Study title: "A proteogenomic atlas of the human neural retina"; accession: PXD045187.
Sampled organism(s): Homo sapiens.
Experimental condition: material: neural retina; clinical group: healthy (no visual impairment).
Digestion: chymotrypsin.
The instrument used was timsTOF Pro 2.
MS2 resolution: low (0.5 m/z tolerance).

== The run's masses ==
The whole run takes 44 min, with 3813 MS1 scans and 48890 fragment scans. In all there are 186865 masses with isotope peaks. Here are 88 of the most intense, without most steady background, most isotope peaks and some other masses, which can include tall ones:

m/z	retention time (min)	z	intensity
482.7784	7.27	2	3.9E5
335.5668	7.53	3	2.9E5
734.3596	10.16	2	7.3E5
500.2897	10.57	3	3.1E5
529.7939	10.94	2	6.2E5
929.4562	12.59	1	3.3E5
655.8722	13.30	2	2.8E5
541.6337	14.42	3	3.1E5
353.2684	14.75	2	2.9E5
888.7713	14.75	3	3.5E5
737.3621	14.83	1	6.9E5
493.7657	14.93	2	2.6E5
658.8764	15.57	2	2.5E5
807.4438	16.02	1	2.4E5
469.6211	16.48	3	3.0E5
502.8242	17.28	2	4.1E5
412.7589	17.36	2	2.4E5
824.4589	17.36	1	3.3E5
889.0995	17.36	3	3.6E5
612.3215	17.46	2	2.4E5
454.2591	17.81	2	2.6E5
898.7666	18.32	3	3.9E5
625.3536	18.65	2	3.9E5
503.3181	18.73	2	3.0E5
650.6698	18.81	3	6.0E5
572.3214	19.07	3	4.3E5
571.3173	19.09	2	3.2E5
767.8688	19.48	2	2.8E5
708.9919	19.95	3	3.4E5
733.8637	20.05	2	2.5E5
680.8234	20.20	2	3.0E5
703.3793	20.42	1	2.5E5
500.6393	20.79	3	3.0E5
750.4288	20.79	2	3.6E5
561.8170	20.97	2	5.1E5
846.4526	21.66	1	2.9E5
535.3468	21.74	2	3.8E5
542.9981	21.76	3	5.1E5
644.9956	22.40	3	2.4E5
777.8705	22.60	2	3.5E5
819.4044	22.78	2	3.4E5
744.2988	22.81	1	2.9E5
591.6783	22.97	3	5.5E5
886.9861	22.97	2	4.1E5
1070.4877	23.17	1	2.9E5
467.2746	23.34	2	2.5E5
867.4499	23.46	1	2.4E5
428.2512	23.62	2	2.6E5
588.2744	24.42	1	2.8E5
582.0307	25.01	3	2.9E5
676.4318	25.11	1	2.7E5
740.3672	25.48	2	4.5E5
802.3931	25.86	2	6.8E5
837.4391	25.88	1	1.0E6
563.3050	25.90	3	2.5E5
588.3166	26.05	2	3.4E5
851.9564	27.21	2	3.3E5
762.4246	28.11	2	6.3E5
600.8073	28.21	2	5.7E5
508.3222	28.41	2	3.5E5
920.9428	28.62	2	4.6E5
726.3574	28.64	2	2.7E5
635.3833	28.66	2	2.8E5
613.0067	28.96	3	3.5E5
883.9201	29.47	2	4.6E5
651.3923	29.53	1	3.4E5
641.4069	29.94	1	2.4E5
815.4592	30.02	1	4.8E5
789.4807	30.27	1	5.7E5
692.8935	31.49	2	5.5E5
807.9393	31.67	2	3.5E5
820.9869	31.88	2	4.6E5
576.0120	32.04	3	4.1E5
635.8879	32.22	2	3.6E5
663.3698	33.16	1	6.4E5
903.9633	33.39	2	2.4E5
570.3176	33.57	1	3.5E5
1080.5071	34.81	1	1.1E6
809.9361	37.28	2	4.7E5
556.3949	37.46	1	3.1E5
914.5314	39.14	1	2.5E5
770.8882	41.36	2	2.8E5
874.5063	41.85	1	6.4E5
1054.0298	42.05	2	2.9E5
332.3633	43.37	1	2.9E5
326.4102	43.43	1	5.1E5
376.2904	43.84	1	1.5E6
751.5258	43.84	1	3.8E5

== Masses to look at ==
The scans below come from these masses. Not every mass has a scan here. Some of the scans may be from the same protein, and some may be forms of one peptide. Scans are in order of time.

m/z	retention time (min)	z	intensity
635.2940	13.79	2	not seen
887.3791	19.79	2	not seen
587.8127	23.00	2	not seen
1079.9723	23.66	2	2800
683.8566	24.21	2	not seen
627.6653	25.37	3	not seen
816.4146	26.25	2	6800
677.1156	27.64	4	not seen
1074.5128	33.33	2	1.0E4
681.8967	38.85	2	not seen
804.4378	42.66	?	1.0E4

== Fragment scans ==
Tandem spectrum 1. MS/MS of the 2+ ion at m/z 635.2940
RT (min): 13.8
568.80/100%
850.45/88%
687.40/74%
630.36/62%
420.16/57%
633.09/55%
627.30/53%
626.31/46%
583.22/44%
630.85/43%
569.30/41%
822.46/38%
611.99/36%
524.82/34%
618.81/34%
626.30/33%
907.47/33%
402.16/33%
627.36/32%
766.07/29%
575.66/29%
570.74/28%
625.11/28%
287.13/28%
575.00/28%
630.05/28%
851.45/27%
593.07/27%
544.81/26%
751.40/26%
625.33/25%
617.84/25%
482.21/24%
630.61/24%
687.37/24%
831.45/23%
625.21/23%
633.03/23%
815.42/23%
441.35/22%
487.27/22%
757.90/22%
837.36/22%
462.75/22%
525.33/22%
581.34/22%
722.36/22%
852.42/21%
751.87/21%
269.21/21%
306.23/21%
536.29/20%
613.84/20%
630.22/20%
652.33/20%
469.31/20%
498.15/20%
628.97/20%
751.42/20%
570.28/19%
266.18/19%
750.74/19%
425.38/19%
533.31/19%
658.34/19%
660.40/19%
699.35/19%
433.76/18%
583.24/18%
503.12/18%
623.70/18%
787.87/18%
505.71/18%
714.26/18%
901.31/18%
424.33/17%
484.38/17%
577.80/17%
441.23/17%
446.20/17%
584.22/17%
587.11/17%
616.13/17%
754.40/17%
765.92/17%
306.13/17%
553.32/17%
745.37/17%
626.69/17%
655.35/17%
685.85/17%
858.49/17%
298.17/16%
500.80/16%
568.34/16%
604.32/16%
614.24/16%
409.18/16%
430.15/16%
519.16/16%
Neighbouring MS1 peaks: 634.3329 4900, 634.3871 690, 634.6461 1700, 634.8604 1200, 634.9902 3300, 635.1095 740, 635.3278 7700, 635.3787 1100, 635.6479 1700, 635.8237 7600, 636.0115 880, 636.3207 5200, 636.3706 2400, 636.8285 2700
Peptide: KKLADMYGGGDD
Reliability: confident
Identified fragments: [(306.13, "y3"), (420.16, "y5"), (583.22, "y6"), (714.26, "y7"), (441.35, "b4"), (687.40, "b6"), (850.45, "b7"), (907.47, "b8"), (568.80, "b11(2+)"), (424.33, "b4-NH3"), (626.31, "precursor-H2O(2+)"), (851.45, "b7 isotope")]

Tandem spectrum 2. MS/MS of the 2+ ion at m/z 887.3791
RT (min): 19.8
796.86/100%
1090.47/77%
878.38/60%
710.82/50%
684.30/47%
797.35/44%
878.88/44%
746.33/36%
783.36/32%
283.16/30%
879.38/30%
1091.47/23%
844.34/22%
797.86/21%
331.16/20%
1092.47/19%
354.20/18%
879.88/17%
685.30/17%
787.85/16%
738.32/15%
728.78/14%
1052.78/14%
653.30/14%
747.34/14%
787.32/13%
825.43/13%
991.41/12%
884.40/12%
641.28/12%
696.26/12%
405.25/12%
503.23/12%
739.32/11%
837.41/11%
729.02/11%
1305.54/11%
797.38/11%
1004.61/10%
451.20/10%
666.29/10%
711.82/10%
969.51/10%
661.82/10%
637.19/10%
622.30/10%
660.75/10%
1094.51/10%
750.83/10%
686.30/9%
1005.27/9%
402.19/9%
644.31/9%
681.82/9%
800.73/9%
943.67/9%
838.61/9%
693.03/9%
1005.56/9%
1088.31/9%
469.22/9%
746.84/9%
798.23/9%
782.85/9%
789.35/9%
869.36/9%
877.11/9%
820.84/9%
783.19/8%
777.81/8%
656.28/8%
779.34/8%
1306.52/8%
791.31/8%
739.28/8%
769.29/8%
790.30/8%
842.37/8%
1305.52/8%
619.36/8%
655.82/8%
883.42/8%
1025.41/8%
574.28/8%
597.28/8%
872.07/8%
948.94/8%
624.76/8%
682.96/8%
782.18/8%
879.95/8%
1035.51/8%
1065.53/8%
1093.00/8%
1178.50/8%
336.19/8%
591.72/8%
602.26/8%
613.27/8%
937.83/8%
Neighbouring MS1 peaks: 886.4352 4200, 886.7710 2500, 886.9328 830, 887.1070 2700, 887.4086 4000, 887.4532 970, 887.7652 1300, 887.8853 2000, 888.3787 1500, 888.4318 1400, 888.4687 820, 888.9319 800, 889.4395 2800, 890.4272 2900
Peptide: SSVSSHDSGFVSQDATY
Reliability: confident
Identified fragments: [(283.16, "y2"), (354.20, "y3"), (469.22, "y4"), (597.28, "y5"), (684.30, "y6"), (783.36, "y7"), (750.83, "y14(2+)"), (787.32, "b8"), (844.34, "b9"), (991.41, "b10"), (1090.47, "b11"), (1305.54, "b13"), (710.82, "b14(2+)"), (746.33, "b15(2+)"), (796.86, "b16(2+)"), (336.19, "y3-H2O"), (451.20, "y4-H2O"), (666.29, "y6-H2O"), (769.29, "b8-H2O"), (878.38, "precursor-H2O(2+)"), (685.30, "y6 isotope"), (1091.47, "b11 isotope"), (1306.52, "b13 isotope")]

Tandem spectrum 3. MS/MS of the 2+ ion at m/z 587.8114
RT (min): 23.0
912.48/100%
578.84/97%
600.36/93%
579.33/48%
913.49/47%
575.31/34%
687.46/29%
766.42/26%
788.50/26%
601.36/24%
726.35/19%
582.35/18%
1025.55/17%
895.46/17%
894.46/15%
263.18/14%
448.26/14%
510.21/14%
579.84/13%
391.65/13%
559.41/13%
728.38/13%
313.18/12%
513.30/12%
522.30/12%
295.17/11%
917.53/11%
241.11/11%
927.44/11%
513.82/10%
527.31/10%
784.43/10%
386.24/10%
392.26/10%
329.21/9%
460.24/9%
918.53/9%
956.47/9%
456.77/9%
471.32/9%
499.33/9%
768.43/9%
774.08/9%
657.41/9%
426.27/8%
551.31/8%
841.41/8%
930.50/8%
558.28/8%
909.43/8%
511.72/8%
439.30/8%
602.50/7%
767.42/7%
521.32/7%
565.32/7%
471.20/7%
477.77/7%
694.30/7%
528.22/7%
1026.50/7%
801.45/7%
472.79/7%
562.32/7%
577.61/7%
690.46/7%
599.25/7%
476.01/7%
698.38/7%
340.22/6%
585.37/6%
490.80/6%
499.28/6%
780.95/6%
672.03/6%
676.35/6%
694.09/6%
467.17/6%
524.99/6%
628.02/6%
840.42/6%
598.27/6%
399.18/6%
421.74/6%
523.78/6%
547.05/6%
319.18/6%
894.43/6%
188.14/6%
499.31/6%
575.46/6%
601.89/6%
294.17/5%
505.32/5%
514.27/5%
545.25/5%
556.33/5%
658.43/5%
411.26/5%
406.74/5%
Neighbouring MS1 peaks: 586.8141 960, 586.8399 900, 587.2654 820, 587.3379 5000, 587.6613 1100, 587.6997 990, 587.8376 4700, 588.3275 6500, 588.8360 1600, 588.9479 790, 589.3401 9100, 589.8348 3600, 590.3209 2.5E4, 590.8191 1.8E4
Peptide: KEQLTPSQIM
Reliability: confident
Identified fragments: [(263.18, "y2"), (575.31, "y5"), (676.35, "y6"), (917.53, "y8"), (386.24, "b3"), (499.33, "b4"), (600.36, "b5"), (784.43, "b7"), (912.48, "b8"), (456.77, "b8(2+)"), (1025.55, "b9"), (460.24, "y4-H2O"), (558.28, "y5-NH3"), (241.11, "b2-NH3"), (582.35, "b5-H2O"), (766.42, "b7-H2O"), (894.46, "b8-H2O"), (895.46, "b8-NH3"), (471.32, "a4"), (578.84, "precursor-H2O(2+)"), (601.36, "b5 isotope"), (913.49, "b8 isotope"), (1026.50, "b9 isotope")]

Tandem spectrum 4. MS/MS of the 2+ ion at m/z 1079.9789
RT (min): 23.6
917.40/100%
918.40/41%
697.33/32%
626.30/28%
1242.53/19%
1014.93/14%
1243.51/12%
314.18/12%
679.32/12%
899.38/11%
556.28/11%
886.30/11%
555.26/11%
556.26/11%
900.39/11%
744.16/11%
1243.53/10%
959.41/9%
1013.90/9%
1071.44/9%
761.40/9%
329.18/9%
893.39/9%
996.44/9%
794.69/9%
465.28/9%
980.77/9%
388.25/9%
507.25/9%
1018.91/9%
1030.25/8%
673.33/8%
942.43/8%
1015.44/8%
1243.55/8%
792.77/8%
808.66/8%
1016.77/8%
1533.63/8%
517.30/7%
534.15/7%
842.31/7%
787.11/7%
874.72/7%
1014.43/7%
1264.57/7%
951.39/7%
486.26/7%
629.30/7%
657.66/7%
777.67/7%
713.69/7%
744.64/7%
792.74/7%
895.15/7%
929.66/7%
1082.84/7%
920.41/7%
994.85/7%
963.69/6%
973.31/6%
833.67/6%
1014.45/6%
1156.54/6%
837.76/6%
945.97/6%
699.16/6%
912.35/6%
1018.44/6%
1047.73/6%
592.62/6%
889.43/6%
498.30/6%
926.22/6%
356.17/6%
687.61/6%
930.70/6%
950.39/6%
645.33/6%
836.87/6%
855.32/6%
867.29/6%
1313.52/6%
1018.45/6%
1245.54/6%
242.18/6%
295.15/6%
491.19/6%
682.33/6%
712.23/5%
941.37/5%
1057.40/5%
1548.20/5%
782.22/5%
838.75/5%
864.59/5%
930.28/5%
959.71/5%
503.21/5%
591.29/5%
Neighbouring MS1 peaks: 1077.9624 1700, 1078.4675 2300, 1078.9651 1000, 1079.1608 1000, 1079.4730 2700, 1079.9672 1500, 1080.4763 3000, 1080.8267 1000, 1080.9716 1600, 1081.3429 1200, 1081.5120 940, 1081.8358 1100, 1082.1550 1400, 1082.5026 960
Peptide: GSPSPEAAGYPGAGAEDEQQQL
Reliability: confident
Identified fragments: [(388.25, "y3"), (645.33, "y5"), (1242.53, "y12"), (1533.63, "y15"), (329.18, "b4"), (555.26, "b6"), (626.30, "b7"), (697.33, "b8"), (917.40, "b10"), (1014.43, "b11"), (498.30, "y4-H2O"), (942.43, "y8-H2O"), (679.32, "b8-H2O"), (899.38, "b10-H2O"), (996.44, "b11-H2O"), (918.40, "b10 isotope"), (1243.51, "y12 isotope")]

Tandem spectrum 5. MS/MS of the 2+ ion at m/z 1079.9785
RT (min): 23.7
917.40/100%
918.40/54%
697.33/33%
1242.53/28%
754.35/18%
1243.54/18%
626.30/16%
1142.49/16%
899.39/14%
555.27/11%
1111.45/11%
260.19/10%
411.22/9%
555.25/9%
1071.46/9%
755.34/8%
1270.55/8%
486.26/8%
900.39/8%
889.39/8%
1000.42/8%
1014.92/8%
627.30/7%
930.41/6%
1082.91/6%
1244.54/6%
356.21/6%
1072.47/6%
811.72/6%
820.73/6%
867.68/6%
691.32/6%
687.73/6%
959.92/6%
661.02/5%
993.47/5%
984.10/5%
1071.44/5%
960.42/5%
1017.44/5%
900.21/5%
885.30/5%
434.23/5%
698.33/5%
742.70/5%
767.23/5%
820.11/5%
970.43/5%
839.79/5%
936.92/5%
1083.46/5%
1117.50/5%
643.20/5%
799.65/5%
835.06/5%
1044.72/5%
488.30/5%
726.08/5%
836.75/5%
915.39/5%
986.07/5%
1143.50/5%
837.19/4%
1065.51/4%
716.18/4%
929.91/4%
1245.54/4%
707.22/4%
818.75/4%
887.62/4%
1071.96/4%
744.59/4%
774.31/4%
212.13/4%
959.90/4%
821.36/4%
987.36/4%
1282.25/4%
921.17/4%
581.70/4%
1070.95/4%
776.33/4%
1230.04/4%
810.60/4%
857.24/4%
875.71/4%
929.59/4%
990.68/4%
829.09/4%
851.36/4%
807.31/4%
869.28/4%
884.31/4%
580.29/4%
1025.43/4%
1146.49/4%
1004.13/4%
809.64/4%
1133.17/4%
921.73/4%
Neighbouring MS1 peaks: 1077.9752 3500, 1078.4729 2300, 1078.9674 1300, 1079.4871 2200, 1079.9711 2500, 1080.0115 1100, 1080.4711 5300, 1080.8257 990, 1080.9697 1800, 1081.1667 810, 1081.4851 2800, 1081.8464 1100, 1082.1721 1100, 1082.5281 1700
The same precursor as scan 4 and at about the same time. Recurring here: scan 4's b6, b7, b8, b10 and y12.
Peptide: GSPSPEAAGYPGAGAEDEQQQL
Reliability: confident
Identified fragments: [(260.19, "y2"), (889.39, "y7"), (960.42, "y8"), (1017.44, "y9"), (1242.53, "y12"), (555.27, "b6"), (626.30, "b7"), (697.33, "b8"), (754.35, "b9"), (917.40, "b10"), (1142.49, "b13"), (1270.55, "b15"), (1000.42, "y9-NH3"), (899.39, "b10-H2O"), (698.33, "b8 isotope"), (755.34, "b9 isotope"), (900.21, "b10-H2O isotope"), (918.40, "b10 isotope"), (1143.50, "b13 isotope"), (1243.54, "y12 isotope")]

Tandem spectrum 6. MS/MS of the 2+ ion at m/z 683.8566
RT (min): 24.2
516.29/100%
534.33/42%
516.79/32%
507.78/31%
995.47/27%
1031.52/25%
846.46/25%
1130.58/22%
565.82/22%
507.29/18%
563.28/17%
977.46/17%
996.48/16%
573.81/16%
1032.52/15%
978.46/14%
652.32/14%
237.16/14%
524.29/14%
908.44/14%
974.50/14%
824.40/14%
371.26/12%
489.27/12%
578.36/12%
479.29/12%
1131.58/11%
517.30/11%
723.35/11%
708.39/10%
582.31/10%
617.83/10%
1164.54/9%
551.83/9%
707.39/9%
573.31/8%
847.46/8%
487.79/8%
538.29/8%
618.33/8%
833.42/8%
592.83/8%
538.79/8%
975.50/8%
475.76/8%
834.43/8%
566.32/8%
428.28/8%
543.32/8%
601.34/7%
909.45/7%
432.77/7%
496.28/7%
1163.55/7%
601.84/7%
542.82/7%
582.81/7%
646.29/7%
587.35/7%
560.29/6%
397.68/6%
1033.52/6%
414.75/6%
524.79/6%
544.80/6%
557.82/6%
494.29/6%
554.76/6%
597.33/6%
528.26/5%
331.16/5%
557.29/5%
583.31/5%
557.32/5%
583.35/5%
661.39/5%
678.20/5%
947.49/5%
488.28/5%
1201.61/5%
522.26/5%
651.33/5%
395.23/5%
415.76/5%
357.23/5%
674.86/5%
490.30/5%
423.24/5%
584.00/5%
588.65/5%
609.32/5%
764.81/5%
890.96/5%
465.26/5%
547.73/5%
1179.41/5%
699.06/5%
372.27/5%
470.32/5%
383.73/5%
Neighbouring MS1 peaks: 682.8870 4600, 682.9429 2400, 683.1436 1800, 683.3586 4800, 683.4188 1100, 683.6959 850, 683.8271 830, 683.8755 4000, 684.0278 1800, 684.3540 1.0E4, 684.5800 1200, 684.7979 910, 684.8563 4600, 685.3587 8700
Peptide: IRYTPSQQGVAF
Reliability: probable
Identified fragments: [(237.16, "y2"), (833.42, "y8"), (534.33, "b4"), (846.46, "b7"), (974.50, "b8"), (487.79, "b8(2+)"), (1031.52, "b9"), (1130.58, "b10"), (565.82, "b10(2+)"), (1201.61, "b11"), (516.29, "b4-H2O or b9(2+)"), (674.86, "precursor-H2O(2+)"), (847.46, "b7 isotope"), (975.50, "b8 isotope"), (1032.52, "b9 isotope"), (1131.58, "b10 isotope")]

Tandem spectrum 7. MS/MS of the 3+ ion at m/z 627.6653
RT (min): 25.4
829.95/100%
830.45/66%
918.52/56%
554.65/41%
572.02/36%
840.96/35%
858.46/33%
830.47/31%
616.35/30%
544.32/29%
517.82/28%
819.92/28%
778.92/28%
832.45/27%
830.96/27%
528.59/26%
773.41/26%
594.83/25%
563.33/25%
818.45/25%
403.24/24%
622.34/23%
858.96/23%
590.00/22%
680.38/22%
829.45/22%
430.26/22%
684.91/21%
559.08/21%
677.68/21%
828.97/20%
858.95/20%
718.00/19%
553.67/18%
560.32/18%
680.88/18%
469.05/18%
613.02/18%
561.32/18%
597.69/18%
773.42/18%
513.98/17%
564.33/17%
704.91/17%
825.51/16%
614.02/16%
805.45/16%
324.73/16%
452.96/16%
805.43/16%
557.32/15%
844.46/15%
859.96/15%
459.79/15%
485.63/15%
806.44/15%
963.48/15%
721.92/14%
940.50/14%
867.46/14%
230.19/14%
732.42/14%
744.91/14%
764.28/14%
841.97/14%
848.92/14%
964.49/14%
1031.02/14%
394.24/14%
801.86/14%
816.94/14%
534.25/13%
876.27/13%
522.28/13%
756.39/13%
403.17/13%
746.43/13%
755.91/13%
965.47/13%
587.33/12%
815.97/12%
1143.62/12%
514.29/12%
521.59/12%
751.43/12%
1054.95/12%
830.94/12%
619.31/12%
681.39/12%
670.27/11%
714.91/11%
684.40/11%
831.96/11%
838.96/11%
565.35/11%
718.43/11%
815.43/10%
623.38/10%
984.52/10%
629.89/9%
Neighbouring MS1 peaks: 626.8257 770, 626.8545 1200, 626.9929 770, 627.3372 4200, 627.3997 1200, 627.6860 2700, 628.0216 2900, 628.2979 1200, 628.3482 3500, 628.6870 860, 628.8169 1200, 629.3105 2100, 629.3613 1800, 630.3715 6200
Peptide: SHPRVVELPKTDEGLGF
Reliability: confident
Identified fragments: [(522.28, "y5"), (963.48, "y9"), (828.97, "y15(2+)"), (805.45, "b7"), (918.52, "b8"), (459.79, "b8(2+)"), (1143.62, "b10"), (680.38, "b12(2+)"), (744.91, "b13(2+)"), (773.41, "b14(2+)"), (829.95, "b15(2+)"), (858.46, "b16(2+)")]

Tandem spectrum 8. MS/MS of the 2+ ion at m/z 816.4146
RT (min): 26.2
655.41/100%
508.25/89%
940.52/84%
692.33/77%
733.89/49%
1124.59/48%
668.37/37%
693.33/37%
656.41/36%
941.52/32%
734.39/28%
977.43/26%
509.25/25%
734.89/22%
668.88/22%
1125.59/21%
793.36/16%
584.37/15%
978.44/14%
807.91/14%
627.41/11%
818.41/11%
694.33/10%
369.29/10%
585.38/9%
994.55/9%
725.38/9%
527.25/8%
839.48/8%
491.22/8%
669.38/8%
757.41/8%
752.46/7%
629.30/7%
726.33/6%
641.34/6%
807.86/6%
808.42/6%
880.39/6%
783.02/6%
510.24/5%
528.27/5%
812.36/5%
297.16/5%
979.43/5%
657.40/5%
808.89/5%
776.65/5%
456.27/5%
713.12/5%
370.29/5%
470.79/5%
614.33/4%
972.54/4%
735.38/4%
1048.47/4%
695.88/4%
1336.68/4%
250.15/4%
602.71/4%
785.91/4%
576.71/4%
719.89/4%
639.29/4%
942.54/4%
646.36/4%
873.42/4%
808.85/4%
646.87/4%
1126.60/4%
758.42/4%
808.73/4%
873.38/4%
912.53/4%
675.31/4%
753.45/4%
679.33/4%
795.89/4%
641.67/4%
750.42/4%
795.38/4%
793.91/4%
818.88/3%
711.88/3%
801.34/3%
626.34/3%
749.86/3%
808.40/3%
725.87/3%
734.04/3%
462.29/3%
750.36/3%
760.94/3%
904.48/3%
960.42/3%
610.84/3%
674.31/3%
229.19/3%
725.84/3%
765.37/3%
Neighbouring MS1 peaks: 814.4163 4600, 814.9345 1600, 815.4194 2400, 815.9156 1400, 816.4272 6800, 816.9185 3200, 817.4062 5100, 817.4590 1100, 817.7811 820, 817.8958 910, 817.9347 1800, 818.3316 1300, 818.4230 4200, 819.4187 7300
Peptide: RIVSQAPSTPSPNMF
Reliability: confident
Identified fragments: [(297.16, "y2"), (508.25, "y4"), (692.33, "y6"), (793.36, "y7"), (880.39, "y8"), (977.43, "y9"), (1048.47, "y10"), (369.29, "b3"), (456.27, "b4"), (584.37, "b5"), (655.41, "b6"), (752.46, "b7"), (839.48, "b8"), (940.52, "b9"), (1124.59, "b11"), (668.37, "b13(2+)"), (733.89, "b14(2+)"), (491.22, "y4-NH3"), (674.31, "y6-H2O"), (675.31, "y6-NH3"), (960.42, "y9-NH3"), (627.41, "a6"), (912.53, "a9"), (509.25, "y4 isotope"), (656.41, "b6 isotope"), (693.33, "y6 isotope"), (753.45, "b7 isotope"), (941.52, "b9 isotope"), (978.44, "y9 isotope"), (1125.59, "b11 isotope")]

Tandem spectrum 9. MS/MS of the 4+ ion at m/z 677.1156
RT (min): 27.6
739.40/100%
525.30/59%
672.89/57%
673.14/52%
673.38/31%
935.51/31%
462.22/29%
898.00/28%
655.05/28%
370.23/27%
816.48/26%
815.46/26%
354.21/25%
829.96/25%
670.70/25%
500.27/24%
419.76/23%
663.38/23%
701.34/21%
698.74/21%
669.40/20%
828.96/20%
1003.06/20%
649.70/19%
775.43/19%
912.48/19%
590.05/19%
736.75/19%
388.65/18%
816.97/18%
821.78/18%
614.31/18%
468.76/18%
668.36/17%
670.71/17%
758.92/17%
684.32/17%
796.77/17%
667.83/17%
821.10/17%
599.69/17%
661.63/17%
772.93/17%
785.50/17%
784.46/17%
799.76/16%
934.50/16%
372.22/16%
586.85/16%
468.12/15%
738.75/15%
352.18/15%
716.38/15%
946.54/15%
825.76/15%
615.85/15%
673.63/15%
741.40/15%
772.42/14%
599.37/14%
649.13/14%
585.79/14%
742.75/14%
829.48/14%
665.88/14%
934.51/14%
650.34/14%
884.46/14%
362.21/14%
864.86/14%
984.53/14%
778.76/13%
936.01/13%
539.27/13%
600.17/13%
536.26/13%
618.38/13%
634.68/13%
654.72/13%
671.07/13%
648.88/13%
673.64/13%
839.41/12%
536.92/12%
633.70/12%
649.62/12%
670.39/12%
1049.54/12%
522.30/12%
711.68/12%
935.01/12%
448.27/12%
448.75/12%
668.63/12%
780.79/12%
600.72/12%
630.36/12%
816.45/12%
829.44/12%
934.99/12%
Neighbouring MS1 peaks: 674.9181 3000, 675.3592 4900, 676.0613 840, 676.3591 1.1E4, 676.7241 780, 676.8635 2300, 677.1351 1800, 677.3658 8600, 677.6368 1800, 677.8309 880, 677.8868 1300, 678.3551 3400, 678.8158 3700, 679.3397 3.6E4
Peptide: GGKEQNSPIYISRIIPGGVAERHGGL
Reliability: confident
Identified fragments: [(539.27, "y5"), (668.36, "y6"), (739.40, "y7"), (1049.54, "y11"), (525.30, "y11(2+)"), (1003.06, "y19(2+)"), (372.22, "b4"), (500.27, "b5"), (614.31, "b6"), (701.34, "b7"), (772.42, "b14(2+)"), (828.96, "b15(2+)"), (935.51, "y10-NH3"), (934.50, "b18(2+) or y10-H2O"), (672.89, "precursor-H2O(4+)")]

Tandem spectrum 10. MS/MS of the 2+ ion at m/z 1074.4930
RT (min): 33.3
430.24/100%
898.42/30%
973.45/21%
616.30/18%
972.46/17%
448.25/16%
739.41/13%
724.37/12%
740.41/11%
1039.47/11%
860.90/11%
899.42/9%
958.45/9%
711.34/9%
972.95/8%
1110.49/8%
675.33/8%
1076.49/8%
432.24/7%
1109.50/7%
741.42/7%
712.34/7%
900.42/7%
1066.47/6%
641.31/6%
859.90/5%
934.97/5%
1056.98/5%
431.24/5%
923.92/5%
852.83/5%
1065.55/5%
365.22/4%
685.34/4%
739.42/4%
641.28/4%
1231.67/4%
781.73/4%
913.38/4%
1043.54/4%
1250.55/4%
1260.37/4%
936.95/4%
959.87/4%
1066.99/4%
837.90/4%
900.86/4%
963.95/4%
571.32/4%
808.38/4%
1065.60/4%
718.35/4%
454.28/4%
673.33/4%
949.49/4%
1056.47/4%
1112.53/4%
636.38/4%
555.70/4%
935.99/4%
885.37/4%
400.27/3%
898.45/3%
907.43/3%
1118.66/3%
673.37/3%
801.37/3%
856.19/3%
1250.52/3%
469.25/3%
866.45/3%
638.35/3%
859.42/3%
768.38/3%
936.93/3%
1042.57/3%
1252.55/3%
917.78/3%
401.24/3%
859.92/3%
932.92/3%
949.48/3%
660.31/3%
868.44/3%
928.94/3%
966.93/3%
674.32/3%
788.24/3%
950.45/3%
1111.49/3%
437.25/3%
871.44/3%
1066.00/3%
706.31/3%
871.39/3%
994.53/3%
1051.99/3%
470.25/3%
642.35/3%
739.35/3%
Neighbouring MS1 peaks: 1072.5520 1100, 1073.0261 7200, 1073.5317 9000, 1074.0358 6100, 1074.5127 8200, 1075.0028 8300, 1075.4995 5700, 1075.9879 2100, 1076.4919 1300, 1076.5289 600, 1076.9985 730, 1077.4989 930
Peptide: SLHDALSGSGNPNPQGWPGAW
Reliability: confident
Identified fragments: [(430.24, "y4"), (616.30, "y5"), (673.33, "y6"), (801.37, "y7"), (898.42, "y8"), (1109.50, "y10"), (724.37, "b7"), (868.44, "b9"), (1039.47, "b11"), (1250.55, "b13"), (972.46, "b20(2+)"), (706.31, "b7-H2O"), (907.43, "b10-H2O"), (431.24, "y4 isotope")]

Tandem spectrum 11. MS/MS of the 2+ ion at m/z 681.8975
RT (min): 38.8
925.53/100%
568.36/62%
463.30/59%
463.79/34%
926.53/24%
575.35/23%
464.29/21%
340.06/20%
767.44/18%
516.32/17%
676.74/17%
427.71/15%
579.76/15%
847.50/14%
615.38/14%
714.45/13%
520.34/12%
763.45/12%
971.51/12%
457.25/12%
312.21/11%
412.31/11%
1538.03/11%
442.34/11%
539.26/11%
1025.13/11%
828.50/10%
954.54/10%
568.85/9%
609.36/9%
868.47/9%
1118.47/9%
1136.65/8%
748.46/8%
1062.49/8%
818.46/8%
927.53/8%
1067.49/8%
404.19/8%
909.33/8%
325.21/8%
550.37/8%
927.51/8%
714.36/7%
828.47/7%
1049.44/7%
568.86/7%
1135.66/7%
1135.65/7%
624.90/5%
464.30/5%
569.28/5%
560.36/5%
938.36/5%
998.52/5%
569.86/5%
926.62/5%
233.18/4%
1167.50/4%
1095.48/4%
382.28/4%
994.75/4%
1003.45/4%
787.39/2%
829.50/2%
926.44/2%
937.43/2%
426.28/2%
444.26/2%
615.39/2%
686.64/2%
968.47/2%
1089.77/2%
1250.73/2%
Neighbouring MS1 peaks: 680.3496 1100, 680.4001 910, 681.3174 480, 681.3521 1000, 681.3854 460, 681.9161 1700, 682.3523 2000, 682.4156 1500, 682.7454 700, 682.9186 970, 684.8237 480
Peptide: NLPLPGGVVPRML
Reliability: confident
Identified fragments: [(516.32, "y4"), (615.38, "y5"), (714.45, "y6"), (828.50, "y8"), (925.53, "y9"), (463.30, "y9(2+)"), (1135.66, "y11"), (568.36, "y11(2+)"), (624.90, "y12(2+)"), (325.21, "b3"), (748.46, "b8"), (847.50, "b9"), (575.35, "b6-NH3")]

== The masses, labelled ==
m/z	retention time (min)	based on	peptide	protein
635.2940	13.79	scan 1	KKLADMYGGGDD	CDH2
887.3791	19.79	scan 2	SSVSSHDSGFVSQDATY	MTSS2
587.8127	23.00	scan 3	KEQLTPSQIM	TFAM
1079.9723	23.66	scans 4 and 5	GSPSPEAAGYPGAGAEDEQQQL	MTSS2
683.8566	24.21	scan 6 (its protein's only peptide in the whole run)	IRYTPSQQGVAF	SNW1 (rests on one peptide)
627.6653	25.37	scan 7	SHPRVVELPKTDEGLGF	LIN7A
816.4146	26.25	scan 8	RIVSQAPSTPSPNMF	CDH2
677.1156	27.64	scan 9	GGKEQNSPIYISRIIPGGVAERHGGL	LIN7A
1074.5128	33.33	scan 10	SLHDALSGSGNPNPQGWPGAW	LGALS3
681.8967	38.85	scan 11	NLPLPGGVVPRML	LGALS3
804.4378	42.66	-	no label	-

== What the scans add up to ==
- Scans 1 and 8: 2 peptides of Cadherin-2 (CDH2, P19022). These scans cover residues 307-321 and 895-906 of its 906 residues.
- Scans 2, 4 and 5: 2 peptides of Protein MTSS 2 (MTSS2, Q765P7). These scans cover residues 321-337 and 646-667 of its 747 residues.
- Scans 7 and 9: 2 peptides of Protein lin-7 homolog A (LIN7A, O14910). These scans cover residues 104-120 and 124-149 of its 233 residues.
- Scans 10 and 11: 2 peptides of Galectin-3 (LGALS3, P17931). These scans cover residues 6-26 and 119-131 of its 250 residues.